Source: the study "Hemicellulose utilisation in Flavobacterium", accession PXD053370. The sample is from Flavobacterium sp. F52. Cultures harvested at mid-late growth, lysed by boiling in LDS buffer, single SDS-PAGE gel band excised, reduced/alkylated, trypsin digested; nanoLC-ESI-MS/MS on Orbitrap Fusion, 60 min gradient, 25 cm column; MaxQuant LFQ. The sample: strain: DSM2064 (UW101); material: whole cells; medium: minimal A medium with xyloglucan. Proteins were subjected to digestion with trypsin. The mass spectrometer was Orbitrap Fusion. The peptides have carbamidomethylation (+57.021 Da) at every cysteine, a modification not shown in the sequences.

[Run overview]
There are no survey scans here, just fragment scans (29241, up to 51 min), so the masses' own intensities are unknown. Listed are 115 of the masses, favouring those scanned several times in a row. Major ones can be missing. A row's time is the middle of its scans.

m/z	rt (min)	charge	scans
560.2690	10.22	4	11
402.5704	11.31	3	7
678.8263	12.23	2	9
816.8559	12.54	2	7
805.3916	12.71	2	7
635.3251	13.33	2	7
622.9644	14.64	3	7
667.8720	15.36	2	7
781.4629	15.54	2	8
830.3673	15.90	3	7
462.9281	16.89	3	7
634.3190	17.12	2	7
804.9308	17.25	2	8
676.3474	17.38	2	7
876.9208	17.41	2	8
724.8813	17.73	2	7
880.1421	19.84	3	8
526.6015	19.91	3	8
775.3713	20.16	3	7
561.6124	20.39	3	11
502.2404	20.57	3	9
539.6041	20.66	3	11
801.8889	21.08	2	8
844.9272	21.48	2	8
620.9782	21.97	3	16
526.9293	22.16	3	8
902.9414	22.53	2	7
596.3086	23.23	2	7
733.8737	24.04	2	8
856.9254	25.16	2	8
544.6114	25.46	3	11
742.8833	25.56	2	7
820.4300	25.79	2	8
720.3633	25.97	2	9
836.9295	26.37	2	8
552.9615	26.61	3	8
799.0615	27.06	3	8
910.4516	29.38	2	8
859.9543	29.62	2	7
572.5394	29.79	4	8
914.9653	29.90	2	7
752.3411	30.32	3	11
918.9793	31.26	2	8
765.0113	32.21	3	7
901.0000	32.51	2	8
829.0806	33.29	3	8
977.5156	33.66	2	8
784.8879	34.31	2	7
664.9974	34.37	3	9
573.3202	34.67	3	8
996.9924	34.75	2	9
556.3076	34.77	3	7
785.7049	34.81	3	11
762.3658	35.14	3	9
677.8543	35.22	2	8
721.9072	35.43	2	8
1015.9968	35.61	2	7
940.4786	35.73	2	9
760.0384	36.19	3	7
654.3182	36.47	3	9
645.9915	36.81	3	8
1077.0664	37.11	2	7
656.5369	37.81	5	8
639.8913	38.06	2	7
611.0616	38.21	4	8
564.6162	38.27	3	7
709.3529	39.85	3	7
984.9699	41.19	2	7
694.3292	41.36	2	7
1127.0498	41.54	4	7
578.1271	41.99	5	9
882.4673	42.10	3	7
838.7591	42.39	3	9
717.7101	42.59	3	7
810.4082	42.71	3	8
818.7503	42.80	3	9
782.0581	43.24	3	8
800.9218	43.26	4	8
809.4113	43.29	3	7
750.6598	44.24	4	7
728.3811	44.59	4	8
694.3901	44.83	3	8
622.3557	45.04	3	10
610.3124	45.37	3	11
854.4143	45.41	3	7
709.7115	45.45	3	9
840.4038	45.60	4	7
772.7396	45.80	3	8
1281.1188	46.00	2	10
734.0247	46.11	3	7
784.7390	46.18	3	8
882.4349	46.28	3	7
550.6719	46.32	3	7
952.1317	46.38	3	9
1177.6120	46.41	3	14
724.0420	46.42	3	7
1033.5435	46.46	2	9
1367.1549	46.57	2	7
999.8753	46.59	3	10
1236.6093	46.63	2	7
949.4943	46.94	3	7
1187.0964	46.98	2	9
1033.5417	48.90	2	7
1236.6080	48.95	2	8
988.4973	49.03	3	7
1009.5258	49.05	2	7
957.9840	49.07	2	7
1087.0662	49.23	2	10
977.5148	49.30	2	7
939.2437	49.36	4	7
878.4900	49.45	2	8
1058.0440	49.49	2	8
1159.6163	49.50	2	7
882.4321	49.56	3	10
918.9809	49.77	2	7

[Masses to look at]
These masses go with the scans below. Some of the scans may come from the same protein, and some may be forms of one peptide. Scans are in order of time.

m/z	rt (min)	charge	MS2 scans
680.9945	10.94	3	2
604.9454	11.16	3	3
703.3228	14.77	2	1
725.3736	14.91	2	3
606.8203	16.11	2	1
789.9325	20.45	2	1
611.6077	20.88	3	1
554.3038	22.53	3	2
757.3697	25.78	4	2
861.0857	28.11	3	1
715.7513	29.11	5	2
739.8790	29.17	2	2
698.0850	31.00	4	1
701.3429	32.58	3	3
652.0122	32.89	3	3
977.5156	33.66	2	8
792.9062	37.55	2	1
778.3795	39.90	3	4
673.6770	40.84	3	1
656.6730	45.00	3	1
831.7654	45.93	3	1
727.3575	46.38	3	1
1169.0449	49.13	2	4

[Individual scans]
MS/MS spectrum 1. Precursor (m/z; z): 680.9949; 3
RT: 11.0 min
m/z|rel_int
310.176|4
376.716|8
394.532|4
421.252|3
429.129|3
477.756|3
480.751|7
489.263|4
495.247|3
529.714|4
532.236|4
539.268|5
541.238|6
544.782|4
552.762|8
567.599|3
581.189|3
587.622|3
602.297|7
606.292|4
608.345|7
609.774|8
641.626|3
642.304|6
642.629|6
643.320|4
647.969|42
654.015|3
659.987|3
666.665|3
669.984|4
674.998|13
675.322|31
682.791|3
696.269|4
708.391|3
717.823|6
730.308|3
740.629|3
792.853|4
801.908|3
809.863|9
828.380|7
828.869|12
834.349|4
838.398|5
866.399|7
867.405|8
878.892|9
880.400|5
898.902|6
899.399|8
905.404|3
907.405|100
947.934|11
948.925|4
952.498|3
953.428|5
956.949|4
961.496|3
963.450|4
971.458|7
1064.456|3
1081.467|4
Proposed peptides:
1. VKGTASHAAHQN(deam)DDNALYK (0.99)
Protein: Peptidase M20 (NU08_1999, A0A444VZV3, Flavobacterium anhuiense)
Peak annotations: y2 310.176; b10++ 480.751; y9-H2O++ 532.236; y9++ 541.238; b11++ 544.782; b12++ 602.297; y5 608.345; y10++ 609.774; y18+++ 647.969; p-H2O+++ 674.998; p-NH3+++ 675.322; y14++ 792.853; b16++ 809.863; y15++ 828.380; y7 838.398; b17++ 866.399; y16++ 878.892; y17-NH3++ 898.902; y17-NH3++ iso1 899.399; y17++ 907.405; b18++ 947.934; y8 953.428; y18++ 971.458; y9-NH3 1064.456; y9 1081.467

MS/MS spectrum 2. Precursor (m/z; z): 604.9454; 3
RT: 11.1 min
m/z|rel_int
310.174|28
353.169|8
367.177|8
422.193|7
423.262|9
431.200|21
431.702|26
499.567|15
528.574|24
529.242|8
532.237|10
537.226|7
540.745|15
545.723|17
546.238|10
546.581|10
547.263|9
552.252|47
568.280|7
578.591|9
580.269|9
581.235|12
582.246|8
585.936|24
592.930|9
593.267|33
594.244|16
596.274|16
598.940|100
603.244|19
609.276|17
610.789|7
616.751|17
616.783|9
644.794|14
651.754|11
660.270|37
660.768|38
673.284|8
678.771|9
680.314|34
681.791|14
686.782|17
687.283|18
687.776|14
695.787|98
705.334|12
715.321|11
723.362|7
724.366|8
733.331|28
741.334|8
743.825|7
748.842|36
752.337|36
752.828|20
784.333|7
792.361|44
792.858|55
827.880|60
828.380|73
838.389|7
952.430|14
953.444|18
Relative to scan 1, the neutral mass is about 228.15 Da lighter. Shared peaks include that scan's y2 and y7. Shifted by that mass, divided by the ion's charge: that scan's b16++ to 695.787 (b14++ here), b17++ to 752.337 (b15++ here).
Proposed peptides:
1. GTASHAAHQNDDNALYK (0.99)
Protein: Peptidase M20 (NU08_1999, A0A444VZV3, Flavobacterium anhuiense)
Peak annotations: y2 310.174; b8++ 367.177; b9-H2O++ 422.193; y3 423.262; b9++ 431.200; y14+++ 528.574; y9-NH3++ 532.237; b11-NH3++ 537.226; y9++ 540.745; y15+++ 552.252; a7 568.280; y16+++ 585.936; b12-H2O++ 594.244; b7 596.274; p-H2O+++ 598.940; b12++ 603.244; y10++ 609.276; y11++ 644.794; b13-NH3++ 651.754; b13++ 660.270; b13++ iso1 660.768; y12++ 680.314; b14-H2O++ 686.782; b14-NH3++ 687.283; b14++ 695.787; a8 705.334; b8-H2O 715.321; y6 723.362; b8 733.331; b15-NH3++ 743.825; y13++ 748.842; b15++ 752.337; y14++ 792.361; y14++ iso1 792.858; y15++ 827.880; y15++ iso1 828.380; y7 838.389; y8 952.430

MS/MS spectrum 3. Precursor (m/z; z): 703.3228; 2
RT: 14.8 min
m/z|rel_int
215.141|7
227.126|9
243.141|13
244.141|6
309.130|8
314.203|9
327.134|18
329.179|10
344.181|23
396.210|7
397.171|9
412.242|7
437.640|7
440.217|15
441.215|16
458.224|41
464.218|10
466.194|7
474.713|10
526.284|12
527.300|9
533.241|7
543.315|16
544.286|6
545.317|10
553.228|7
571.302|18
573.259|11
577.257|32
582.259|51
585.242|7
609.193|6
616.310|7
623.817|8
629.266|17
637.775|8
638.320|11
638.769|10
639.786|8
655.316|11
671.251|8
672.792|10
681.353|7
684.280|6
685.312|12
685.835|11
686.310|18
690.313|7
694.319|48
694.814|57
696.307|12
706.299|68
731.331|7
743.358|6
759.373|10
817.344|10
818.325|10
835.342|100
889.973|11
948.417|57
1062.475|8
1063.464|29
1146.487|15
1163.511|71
Proposed peptides:
1. IETNLEENDSNK (0.99)
Peak annotations: a2 215.141; internal-TNL 329.179; b3 344.181; b4-H2O 440.217; b4 458.224; y8++ 474.713; a5 543.315; b5 571.302; y10-H2O++ 573.259; y5 577.257; y10++ 582.259; y11-H2O++ 637.775; p-H2O++ 694.319; p-NH3++ 694.814; y6 706.299; y7-H2O 817.344; y7-NH3 818.325; y7 835.342; y8 948.417; y9 1062.475; y10-NH3 1146.487; y10 1163.511

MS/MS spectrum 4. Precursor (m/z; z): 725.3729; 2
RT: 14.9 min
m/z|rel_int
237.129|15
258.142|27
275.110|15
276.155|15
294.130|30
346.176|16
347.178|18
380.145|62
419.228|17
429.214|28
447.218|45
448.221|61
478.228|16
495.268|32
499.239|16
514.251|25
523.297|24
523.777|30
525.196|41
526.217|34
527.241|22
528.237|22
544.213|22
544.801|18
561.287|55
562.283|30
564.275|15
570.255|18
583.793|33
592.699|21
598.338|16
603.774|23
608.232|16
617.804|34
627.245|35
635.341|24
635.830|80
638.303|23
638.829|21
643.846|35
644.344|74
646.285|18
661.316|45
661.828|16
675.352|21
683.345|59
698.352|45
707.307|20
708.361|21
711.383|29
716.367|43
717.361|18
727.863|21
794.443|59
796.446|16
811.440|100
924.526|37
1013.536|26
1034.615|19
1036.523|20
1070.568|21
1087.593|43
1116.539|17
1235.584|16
Proposed peptides:
1. YQAYIIHREEK (0.99)
Peak annotations: y2-H2O 258.142; y2 276.155; y10++ 643.846; y5 698.352; p-H2O++ 716.367; y6 811.440; y7 924.526; y8-NH3 1070.568; y8 1087.593

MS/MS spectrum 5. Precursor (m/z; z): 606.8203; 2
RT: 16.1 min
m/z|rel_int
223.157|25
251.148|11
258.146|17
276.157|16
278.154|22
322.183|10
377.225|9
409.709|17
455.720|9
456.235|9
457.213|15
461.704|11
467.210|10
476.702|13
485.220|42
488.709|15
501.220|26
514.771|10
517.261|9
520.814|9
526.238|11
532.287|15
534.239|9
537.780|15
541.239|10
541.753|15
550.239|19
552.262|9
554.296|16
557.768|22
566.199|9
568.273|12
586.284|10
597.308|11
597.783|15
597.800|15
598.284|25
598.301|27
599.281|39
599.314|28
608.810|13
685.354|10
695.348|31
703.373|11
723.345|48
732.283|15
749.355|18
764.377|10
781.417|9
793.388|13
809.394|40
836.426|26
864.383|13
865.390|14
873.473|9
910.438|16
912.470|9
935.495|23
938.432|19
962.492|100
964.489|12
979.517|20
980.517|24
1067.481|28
Proposed peptides:
1. HIAENGTIVMK (0.99)
Peak annotations: a2 223.157; b2 251.148; y2 278.154; b3 322.183; y3 377.225; b8-H2O++ 409.709; p-NH3++ 598.301; b7 723.345; b8 836.426; b9 935.495; y9 962.492
Likely also present: FRDLYNEEK, 2+, precursor 607.29. Ions: y2 276.157; b4 532.287; b5 695.348; b6 809.394; b7 938.432; b8 1067.481

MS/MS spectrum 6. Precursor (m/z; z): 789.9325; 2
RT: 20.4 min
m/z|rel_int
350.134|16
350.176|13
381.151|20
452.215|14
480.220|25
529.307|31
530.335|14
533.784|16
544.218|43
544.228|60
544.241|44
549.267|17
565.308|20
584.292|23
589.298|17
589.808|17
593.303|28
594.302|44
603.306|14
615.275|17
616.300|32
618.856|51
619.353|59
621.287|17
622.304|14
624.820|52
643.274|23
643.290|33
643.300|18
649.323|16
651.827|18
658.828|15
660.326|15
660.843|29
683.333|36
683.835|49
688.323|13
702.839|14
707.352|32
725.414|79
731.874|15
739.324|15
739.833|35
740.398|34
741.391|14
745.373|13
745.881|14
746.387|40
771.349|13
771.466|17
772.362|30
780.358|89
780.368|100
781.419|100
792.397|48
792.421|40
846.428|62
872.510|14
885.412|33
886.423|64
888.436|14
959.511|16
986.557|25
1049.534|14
Proposed peptides:
1. VNEHLNTLQQAAIK (0.99)
Protein: Fused isobutyryl-CoA mutase (icmF, A0A444VYH0, Flavobacterium anhuiense)
Peak annotations: internal-NEH 381.151; b4 480.220; y5 530.335; a5 565.308; b10++ 589.298; b5 593.303; b11-NH3++ 616.300; y11++ 618.856; y11++ iso1 619.353; b11++ 624.820; b12-NH3++ 651.827; b12++ 660.326; b6 707.352; y13-NH3++ 731.874; y13++ 740.398; y7 771.466; p-NH3++ 781.419; y8 872.510; y9 986.557; b9 1049.534

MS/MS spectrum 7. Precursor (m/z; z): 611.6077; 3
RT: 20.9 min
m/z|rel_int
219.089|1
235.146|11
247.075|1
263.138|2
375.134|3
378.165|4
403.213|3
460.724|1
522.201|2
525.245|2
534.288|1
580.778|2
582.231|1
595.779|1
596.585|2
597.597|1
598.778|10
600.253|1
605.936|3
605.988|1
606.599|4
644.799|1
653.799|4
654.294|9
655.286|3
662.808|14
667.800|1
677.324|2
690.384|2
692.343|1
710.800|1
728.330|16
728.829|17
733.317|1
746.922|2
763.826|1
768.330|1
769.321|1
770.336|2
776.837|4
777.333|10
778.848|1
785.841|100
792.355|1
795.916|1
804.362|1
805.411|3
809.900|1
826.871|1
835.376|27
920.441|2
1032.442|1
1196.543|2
Proposed peptides:
1. YVDMQFEDDRQSTAK (0.99)
Peak annotations: a2 235.146; internal-DM 247.075; b2 263.138; internal-DMQ 375.134; b3 378.165; y7++ 403.213; y8++ 460.724; internal-DMQF 522.201; y9++ 525.245; y5 534.288; y10++ 598.778; p-NH3+++ 605.936; y11-H2O++ 653.799; y11-NH3++ 654.294; y11++ 662.808; y6 690.384; y12++ 728.330; y12++ iso1 728.829; y13-H2O++ 776.837; y13-NH3++ 777.333; y13++ 785.841; y7 805.411; y14++ 835.376; y8 920.441; y10 1196.543

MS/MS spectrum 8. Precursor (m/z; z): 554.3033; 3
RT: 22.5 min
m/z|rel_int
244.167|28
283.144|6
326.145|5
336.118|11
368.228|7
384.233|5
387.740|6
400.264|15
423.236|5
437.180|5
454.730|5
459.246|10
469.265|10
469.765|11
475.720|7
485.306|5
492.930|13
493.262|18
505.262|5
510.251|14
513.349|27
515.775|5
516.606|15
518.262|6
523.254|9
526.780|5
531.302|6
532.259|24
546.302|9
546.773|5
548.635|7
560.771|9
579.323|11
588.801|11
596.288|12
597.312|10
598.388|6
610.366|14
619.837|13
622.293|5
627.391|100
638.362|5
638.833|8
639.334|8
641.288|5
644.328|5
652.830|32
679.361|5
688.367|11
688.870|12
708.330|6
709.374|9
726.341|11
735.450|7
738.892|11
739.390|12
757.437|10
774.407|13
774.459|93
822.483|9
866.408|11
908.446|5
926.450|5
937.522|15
Proposed peptides:
1. IATHSESLSHLQIPK (0.99)
Protein: Fused isobutyryl-CoA mutase (icmF, A0A444VYH0, Flavobacterium anhuiense)
Peak annotations: y2 244.167; internal-THS 326.145; y6++ 368.228; b4 423.236; b9-H2O++ 454.730; y12+++ 459.246; y4 485.306; y13+++ 492.930; y13+++ iso1 493.262; y14+++ 516.606; b10-H2O++ 523.254; b10++ 532.259; p-NH3+++ 548.635; b11++ 588.801; y5 598.388; y11++ 619.837; b12++ 652.830; y12-H2O++ 679.361; y12++ 688.367; y12++ iso1 688.870; b7-H2O 708.330; b13++ 709.374; b7 726.341; y6 735.450; y13++ 738.892; y13++ iso1 739.390; y14++ 774.407; y7 822.483; b9-H2O 908.446; b9 926.450
Likely also present: GDYFNIRPK, 2+, precursor 555.29. Ions: b3 336.118; y3 400.264; y4 513.349; y5 627.391; y6 774.459; b7 866.408; y7 937.522

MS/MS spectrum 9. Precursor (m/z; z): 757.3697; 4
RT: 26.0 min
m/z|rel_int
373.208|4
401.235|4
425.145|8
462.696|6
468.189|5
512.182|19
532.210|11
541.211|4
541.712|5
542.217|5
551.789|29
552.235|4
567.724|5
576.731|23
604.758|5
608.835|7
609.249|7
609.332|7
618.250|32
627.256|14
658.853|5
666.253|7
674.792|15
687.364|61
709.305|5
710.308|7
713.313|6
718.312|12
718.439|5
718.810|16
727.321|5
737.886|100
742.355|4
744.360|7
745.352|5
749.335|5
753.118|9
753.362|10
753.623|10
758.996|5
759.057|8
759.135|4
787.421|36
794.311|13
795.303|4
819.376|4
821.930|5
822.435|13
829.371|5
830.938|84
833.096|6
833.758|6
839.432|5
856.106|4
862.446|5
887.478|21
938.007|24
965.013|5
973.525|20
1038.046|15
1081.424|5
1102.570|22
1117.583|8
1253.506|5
Proposed peptides: unassigned

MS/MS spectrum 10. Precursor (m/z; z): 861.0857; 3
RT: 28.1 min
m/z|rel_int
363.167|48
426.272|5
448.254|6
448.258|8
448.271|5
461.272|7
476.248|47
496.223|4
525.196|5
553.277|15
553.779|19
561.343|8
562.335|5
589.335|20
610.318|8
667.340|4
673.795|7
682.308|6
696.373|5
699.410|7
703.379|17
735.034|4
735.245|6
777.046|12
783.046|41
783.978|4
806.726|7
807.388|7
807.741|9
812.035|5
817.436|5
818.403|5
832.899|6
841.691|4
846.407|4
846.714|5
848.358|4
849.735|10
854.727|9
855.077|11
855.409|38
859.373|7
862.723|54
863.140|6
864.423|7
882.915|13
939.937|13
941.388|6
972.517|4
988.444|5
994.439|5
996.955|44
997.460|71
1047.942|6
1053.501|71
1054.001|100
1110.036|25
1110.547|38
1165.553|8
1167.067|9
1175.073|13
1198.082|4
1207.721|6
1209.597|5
Proposed peptides:
1. YAQILNNTNTDDIPSPEKEYQK (0.90)
Peak annotations: b3 363.167; internal-AQIL 426.272; a4 448.254; b4 476.248; y9++ 553.277; y9++ iso1 553.779; b5 589.335; y11++ 667.340; b6 703.379; y20+++ 783.046; y21+++ 806.726; y6-NH3 807.388; p-H2O+++ 855.077; p-NH3+++ 855.409; y15++ 882.915; y16++ 939.937; y17-NH3++ 988.444; y17++ 996.955; y17++ iso1 997.460; y18++ 1053.501; y18++ iso1 1054.001; y19++ 1110.036; y19++ iso1 1110.547; y20-NH3++ 1165.553; y21++ 1209.597

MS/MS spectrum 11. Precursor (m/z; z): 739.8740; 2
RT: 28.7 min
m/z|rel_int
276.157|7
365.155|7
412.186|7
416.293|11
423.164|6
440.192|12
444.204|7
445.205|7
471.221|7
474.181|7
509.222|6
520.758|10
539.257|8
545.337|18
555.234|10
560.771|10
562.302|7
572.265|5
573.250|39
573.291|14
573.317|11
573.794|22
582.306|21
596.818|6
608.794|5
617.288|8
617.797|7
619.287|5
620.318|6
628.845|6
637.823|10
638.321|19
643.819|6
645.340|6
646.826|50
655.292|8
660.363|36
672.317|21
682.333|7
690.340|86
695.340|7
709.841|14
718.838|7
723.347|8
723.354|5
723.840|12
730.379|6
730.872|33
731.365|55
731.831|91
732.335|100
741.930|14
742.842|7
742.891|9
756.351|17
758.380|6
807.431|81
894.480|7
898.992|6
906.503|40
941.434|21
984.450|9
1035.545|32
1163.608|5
Proposed peptides:
1. VSEQEVFDEIKR (0.99)
Peak annotations: y3 416.293; b4 444.204; internal-SEQE 474.181; y4 545.337; b5-H2O 555.234; b5 573.250; y9-H2O++ 573.291; y9-NH3++ 573.794; y9++ 582.306; y10-H2O++ 637.823; y10-NH3++ 638.321; b11-H2O++ 643.819; y10++ 646.826; b6-NH3 655.292; y5 660.363; b6 672.317; y11++ 690.340; p-H2O++ 730.872; p-NH3++ 731.365; y6 807.431; y7 906.503; y8 1035.545; y9 1163.608

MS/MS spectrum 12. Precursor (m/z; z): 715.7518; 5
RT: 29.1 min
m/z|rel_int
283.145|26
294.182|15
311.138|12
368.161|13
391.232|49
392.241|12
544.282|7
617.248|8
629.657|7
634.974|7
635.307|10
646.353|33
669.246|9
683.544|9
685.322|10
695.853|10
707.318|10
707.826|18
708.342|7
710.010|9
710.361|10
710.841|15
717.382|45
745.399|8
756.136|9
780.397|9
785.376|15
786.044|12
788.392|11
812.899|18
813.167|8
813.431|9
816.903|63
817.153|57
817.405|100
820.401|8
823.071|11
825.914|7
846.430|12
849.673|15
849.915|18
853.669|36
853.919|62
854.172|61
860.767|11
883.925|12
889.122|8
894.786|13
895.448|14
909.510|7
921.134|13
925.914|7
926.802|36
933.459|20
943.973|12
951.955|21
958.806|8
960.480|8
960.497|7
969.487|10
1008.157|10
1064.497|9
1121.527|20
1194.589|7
Proposed peptides:
1. YFDENKPTLLLNSHHDTVRPNQAYTNDPFK (0.90)
Protein: Peptidase M20 (NU08_1999, A0A444VZV3, Flavobacterium anhuiense)
Peak annotations: a2 283.145; y2 294.182; b2 311.138; y3 391.232; y16+++ 634.974; y16+++ iso1 635.307; b5 669.246; y20+++ 785.376; y14-H2O++ 816.903; y14-NH3++ 817.405; y21+++ 823.071; y14++ 825.914; y22+++ 860.767; y24+++ 926.802; y16++ 951.955

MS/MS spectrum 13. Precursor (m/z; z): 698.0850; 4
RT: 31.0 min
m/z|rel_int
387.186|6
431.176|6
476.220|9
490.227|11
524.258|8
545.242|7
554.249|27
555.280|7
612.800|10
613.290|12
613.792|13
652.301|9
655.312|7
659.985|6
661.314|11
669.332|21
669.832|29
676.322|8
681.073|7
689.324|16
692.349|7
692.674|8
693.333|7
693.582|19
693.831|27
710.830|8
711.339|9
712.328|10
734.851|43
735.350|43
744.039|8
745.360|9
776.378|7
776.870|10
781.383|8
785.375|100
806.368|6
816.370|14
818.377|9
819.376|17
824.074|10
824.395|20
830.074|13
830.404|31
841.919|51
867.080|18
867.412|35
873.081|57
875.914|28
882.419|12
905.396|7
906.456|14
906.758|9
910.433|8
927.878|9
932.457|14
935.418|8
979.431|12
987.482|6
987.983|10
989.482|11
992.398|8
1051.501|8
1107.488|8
Proposed peptides:
1. ATEEEKQYQITMLDNLHNFHEAK (0.99)
Protein: Fused isobutyryl-CoA mutase (icmF, A0A444VYH0, Flavobacterium anhuiense)
Peak annotations: internal-EEK 387.186; b4 431.176; b8++ 490.227; b9-H2O++ 545.242; b9++ 554.249; y9++ 555.280; b11++ 661.314; y11++ 669.332; y11++ iso1 669.832; p-H2O++++ 693.582; p-NH3++++ 693.831; y12++ 734.851; y12++ iso1 735.350; y18+++ 744.039; y6 745.360; y13-H2O++ 776.378; y13-NH3++ 776.870; y13++ 785.375; b7 816.370; y20+++ 830.074; y20+++ iso1 830.404; y14++ 841.919; y21+++ 873.081; y7 882.419; y22+++ 906.758; b8 979.431; y16++ 987.482; y16++ iso1 987.983; y17++ 1051.501; b9 1107.488

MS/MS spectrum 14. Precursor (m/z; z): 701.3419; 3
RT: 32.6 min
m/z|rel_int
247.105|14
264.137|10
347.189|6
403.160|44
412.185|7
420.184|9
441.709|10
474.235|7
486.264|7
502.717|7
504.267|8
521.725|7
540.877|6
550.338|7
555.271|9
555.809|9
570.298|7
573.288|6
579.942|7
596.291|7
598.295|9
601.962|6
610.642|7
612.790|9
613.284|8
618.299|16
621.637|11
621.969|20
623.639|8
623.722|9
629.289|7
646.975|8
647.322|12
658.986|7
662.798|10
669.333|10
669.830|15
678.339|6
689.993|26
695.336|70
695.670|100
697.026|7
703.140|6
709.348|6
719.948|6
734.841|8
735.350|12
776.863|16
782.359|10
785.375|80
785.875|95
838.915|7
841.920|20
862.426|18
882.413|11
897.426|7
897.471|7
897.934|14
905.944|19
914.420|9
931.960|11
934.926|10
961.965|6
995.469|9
Compared with scan 13, this peptide measures about 687.31 Da lighter. Shared peaks include scan 13's y7, y9++, y11++, y12++, y13++ and y14++. Shifted by that mass: scan 13's b9 to 420.184 (b3 here).
Proposed peptides:
1. QYQITMLDNLHNFHEAK (0.99)
Protein: Fused isobutyryl-CoA mutase (icmF, A0A444VYH0, Flavobacterium anhuiense)
Peak annotations: a2 264.137; y3 347.189; b3-NH3 403.160; b3 420.184; y7++ 441.709; internal-QITM 474.235; y9++ 555.271; y10++ 612.790; y11++ 669.333; y11++ iso1 669.830; p-H2O+++ 695.336; p-NH3+++ 695.670; y12++ 734.841; y13-NH3++ 776.863; y13++ 785.375; y13++ iso1 785.875; y14++ 841.920; y7 882.413; y15-NH3++ 897.426; y15-NH3++ iso1 897.934; y15++ 905.944

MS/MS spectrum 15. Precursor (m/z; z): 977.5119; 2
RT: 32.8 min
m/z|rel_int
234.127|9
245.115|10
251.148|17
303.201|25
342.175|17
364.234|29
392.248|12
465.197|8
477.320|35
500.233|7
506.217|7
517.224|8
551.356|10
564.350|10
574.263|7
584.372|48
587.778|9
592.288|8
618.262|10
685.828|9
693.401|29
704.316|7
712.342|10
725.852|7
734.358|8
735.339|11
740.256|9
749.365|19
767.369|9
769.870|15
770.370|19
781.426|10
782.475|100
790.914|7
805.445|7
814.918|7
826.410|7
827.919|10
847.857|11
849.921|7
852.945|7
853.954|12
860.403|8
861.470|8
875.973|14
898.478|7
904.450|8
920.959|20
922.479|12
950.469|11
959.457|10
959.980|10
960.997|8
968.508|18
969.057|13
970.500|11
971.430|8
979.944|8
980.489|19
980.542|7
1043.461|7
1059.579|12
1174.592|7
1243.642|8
Proposed peptides:
1. IHLLSESDNYPTPALVGK (0.99)
Peak annotations: b2 251.148; y3 303.201; b3 364.234; b4 477.320; b5 564.350; y6 584.372; b12++ 685.828; b6 693.401; b13-NH3++ 725.852; b13++ 734.358; b14++ 769.870; b14++ iso1 770.370; y8 782.475; b15++ 826.410; b17++ 904.450; y17++ 920.959; p-H2O++ 968.508; y10 1059.579; y11 1174.592; y12-H2O 1243.642

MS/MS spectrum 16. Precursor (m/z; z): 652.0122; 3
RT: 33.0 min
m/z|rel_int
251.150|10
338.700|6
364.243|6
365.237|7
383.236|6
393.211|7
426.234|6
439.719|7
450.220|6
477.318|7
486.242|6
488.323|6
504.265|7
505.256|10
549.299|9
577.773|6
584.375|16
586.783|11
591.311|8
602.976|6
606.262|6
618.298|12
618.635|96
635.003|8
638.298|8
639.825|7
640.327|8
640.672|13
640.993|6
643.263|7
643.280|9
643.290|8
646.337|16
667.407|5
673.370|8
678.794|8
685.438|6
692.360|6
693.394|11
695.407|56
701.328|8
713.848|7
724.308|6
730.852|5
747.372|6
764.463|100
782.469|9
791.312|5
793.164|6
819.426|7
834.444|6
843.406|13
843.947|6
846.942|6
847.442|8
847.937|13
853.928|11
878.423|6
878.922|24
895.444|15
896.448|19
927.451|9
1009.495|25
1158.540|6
The same neutral mass as scan 15, in a different charge state and at about the same time. The peaks in common include that scan's b2, b4, b6, y6 and y8.
Proposed peptides:
1. IHLLSESDNYPTPALVGK (0.90)
Peak annotations: b2 251.150; b4 477.318; b9++ 505.256; b10-H2O++ 577.773; y6 584.375; b10++ 586.783; p-NH3+++ 646.337; y7-H2O 667.407; b6 693.394; y14-NH3++ 730.852; y8-H2O 764.463; y8 782.469; b8 895.444; b9 1009.495

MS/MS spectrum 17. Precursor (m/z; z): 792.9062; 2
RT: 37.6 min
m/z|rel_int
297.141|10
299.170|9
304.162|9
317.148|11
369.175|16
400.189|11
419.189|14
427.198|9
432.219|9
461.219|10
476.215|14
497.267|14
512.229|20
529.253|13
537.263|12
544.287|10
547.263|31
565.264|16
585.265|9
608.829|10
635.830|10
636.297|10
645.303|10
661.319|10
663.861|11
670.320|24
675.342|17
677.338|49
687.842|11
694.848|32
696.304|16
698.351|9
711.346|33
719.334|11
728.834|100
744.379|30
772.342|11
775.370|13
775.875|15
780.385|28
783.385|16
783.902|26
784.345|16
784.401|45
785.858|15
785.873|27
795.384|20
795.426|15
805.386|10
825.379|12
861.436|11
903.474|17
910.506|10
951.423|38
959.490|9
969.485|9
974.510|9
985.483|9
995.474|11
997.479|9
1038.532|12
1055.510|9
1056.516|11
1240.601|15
Proposed peptides: none found

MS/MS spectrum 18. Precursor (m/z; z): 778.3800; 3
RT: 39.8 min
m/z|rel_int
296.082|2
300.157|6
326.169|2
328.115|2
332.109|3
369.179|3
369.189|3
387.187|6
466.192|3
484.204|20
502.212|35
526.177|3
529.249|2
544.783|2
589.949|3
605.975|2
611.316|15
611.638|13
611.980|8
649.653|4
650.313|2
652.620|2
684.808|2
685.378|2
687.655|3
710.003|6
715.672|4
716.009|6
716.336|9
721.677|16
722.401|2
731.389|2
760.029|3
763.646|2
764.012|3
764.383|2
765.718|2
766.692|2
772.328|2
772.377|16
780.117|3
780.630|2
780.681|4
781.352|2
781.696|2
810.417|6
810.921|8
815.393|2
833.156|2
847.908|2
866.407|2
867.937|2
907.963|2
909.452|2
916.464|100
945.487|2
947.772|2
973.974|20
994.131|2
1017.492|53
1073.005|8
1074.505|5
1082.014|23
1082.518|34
Proposed peptides:
1. GLESDPN(deam)GTTFILNWDKPAEK (0.85)
Peak annotations: b3 300.157; internal-DPN(deam) 328.115; internal-ESD 332.109; b4-H2O 369.179; b4 387.187; b5-H2O 484.204; b5 502.212; y19+++ 721.677; y12++ 731.389; p-H2O+++ 772.377; y14++ 810.417; y14++ iso1 810.921; y15++ 867.937; y16++ 916.464; y17++ 973.974; y18++ 1017.492; y19-H2O++ 1073.005; y19++ 1082.014; y19++ iso1 1082.518

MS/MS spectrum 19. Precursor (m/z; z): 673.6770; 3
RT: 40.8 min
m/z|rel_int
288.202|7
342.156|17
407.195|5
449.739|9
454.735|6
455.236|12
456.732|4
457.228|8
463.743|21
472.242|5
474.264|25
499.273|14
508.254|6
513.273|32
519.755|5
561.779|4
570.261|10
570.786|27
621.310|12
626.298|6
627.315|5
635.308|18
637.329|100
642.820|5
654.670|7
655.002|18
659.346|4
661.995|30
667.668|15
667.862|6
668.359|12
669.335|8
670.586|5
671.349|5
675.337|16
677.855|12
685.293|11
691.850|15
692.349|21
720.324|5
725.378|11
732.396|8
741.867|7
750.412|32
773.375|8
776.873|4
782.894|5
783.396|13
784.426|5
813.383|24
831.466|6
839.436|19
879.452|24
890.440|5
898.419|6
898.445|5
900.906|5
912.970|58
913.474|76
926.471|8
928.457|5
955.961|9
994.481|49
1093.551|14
Proposed peptides:
1. GHFLDDKLVDELYGEIR (0.99)
Peak annotations: y2 288.202; b3 342.156; b7++ 407.195; b8-H2O++ 454.735; b4 455.236; internal-LVDE 457.228; b8++ 463.743; internal-LDDK 472.242; y4 474.264; b9++ 513.273; b10-H2O++ 561.779; b5 570.261; b10++ 570.786; b11-H2O++ 626.298; b11++ 635.308; y5 637.329; y16+++ 654.670; p-H2O+++ 667.668; y11++ 667.862; b6 685.293; b12++ 691.850; b12++ iso1 692.349; y12++ 725.378; y6-H2O 732.396; y6 750.412; b13++ 773.375; y13++ 782.894; b7 813.383; y14++ 839.436; y7 879.452; y15++ 912.970; y15++ iso1 913.474; b8 926.471; y8 994.481; y9 1093.551

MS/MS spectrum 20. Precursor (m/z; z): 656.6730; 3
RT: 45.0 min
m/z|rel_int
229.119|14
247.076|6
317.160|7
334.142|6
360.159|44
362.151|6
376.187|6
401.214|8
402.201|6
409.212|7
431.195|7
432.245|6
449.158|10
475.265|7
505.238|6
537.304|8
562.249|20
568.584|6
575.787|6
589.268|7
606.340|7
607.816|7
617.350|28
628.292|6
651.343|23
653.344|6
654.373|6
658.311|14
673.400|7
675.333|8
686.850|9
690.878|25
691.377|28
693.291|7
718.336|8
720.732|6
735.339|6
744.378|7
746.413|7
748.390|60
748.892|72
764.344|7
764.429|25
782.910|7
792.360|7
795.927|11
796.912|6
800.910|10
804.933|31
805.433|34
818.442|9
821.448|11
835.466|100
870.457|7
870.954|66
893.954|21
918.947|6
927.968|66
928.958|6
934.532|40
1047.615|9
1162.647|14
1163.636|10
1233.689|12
Proposed peptides:
1. IDMLDFADLVALNKFDK (0.99)
Protein: Fused isobutyryl-CoA mutase (icmF, A0A444VYH0, Flavobacterium anhuiense)
Peak annotations: b2 229.119; internal-DM 247.076; internal-DFA 334.142; b3 360.159; internal-LDF 376.187; y3 409.212; internal-NKFD 505.238; y4 537.304; y11++ 617.350; y5 651.343; y12++ 690.878; y12++ iso1 691.377; b6 735.339; y6-H2O 746.413; y13++ 748.390; y13++ iso1 748.892; y6 764.429; y14-H2O++ 795.927; y14++ 804.933; y14++ iso1 805.433; y7-NH3 818.442; y7 835.466; y15++ 870.457; y16++ 927.968; y8 934.532; y9 1047.615; y10 1162.647; y11 1233.689

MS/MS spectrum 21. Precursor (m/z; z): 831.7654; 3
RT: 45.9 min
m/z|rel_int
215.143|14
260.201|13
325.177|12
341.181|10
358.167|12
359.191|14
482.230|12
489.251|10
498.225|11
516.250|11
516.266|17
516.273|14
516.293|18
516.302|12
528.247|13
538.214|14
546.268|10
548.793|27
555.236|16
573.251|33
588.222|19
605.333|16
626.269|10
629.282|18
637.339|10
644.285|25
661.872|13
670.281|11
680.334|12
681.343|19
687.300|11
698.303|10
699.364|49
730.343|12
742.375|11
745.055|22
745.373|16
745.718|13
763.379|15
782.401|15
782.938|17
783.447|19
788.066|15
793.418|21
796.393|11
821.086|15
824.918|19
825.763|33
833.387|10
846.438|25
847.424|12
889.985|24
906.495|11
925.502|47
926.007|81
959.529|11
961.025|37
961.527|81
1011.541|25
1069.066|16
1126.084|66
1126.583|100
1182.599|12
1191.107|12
Proposed peptides:
1. IEDNTAADVEILIHLFPGVSPDK (0.99)
Protein: Topoisomerase-4 subunit A (SAMN02927916_1449, A0ABY0LI41, Flavobacterium anhuiense)
Peak annotations: a2 215.143; y3-H2O 341.181; y3 359.191; y10++ 548.793; b5-H2O 555.236; b5 573.251; y11++ 605.333; b6-H2O 626.269; b6 644.285; y12++ 661.872; b7-NH3 698.303; y7 699.364; y14++ 782.938; p-H2O+++ 825.763; y8 846.438; y16++ 889.985; y17++ 925.502; y17++ iso1 926.007; y9 959.529; y18++ 961.025; y18++ iso1 961.527; y19++ 1011.541; y21++ 1126.084; y21++ iso1 1126.583

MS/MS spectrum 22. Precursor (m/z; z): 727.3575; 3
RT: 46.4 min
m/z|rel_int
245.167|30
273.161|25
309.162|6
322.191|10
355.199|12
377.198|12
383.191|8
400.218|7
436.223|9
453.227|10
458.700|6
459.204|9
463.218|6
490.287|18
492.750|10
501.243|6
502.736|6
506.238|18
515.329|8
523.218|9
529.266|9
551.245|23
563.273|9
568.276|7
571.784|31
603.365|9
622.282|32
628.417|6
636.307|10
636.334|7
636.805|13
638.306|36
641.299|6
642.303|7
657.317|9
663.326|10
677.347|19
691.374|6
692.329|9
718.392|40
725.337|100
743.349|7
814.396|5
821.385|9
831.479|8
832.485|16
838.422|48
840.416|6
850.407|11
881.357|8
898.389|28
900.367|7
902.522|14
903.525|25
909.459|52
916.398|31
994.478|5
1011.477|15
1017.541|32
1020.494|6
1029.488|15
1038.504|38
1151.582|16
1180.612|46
Proposed peptides:
1. QSAIEQDGSIIEALSNAMFR (0.99)
Protein: Translation initiation factor IF-1 (infA, A0A1G5J834, Flavobacterium anhuiense)
Peak annotations: b4-NH3 383.191; b4 400.218; y3 453.227; b5 529.266; y5 638.306; b6 657.317; y6 725.337; y7 838.422; b9-H2O 898.389; y8 909.459; b9 916.398; b10-H2O 1011.477; y9-H2O 1020.494; b10 1029.488; y9 1038.504; y10 1151.582

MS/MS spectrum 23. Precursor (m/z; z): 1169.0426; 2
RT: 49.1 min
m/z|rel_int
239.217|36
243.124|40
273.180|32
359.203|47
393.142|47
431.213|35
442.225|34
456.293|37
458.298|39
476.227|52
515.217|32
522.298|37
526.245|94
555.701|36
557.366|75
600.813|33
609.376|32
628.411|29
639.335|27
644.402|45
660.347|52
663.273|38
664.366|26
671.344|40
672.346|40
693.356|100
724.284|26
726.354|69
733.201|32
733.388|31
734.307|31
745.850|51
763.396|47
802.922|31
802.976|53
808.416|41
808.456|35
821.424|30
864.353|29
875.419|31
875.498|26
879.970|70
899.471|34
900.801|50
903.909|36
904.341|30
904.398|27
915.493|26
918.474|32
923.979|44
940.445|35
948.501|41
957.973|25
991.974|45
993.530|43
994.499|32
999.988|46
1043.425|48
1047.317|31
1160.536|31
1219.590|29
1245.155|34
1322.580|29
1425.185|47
Proposed peptides:
1. ANFSNEAEVSANTIYSLYMGR (0.90)
Peak annotations: y4 526.245; y5 639.335; b6 663.273; y6 726.354; b7 734.307; p-NH3++ 1160.536
Likely also present: ATLYINSEFTQNPIVSVPTLK, 2+, precursor 1168.13. Ions: y4 458.298; y5 557.366; y6 644.402; b7 763.396

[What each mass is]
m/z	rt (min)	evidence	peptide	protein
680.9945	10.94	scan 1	VKGTASHAAHQN(deam)DDNALYK	Peptidase M20 (A0A444VZV3)
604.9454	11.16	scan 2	GTASHAAHQNDDNALYK	Peptidase M20 (A0A444VZV3)
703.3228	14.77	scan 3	IETNLEENDSNK	-
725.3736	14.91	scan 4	YQAYIIHREEK	-
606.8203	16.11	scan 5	HIAENGTIVMK	-
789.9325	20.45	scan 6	VNEHLNTLQQAAIK	icmF
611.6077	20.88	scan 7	YVDMQFEDDRQSTAK	-
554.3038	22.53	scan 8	IATHSESLSHLQIPK	icmF
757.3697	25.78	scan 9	unlabelled	-
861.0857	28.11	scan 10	YAQILNNTNTDDIPSPEKEYQK	-
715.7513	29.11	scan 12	YFDENKPTLLLNSHHDTVRPNQAYTNDPFK	Peptidase M20 (A0A444VZV3)
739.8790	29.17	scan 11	VSEQEVFDEIKR	-
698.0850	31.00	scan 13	ATEEEKQYQITMLDNLHNFHEAK	icmF
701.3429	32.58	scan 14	QYQITMLDNLHNFHEAK	icmF
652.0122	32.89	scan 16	IHLLSESDNYPTPALVGK	-
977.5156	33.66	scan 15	IHLLSESDNYPTPALVGK	-
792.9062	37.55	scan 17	unlabelled	-
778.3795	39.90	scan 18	GLESDPN(deam)GTTFILNWDKPAEK	-
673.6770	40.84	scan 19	GHFLDDKLVDELYGEIR	-
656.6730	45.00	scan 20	IDMLDFADLVALNKFDK	icmF
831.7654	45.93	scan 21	IEDNTAADVEILIHLFPGVSPDK	Topoisomerase-4 subunit A (A0ABY0LI41)
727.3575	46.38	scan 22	QSAIEQDGSIIEALSNAMFR	infA
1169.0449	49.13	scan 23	ANFSNEAEVSANTIYSLYMGR	-

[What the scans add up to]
- Scans 1, 2 and 12: 3 peptides of Peptidase M20 (NU08_1999, A0A444VZV3, Flavobacterium anhuiense). These scans cover residues 59-88 and 181-199 of its 356 residues.
- Scans 6, 8, 13, 14 and 20: 5 peptides of Fused isobutyryl-CoA mutase (icmF, A0A444VYH0, Flavobacterium anhuiense). These scans cover residues 331-347, 548-562 and 1075-1111 of its 1146 residues.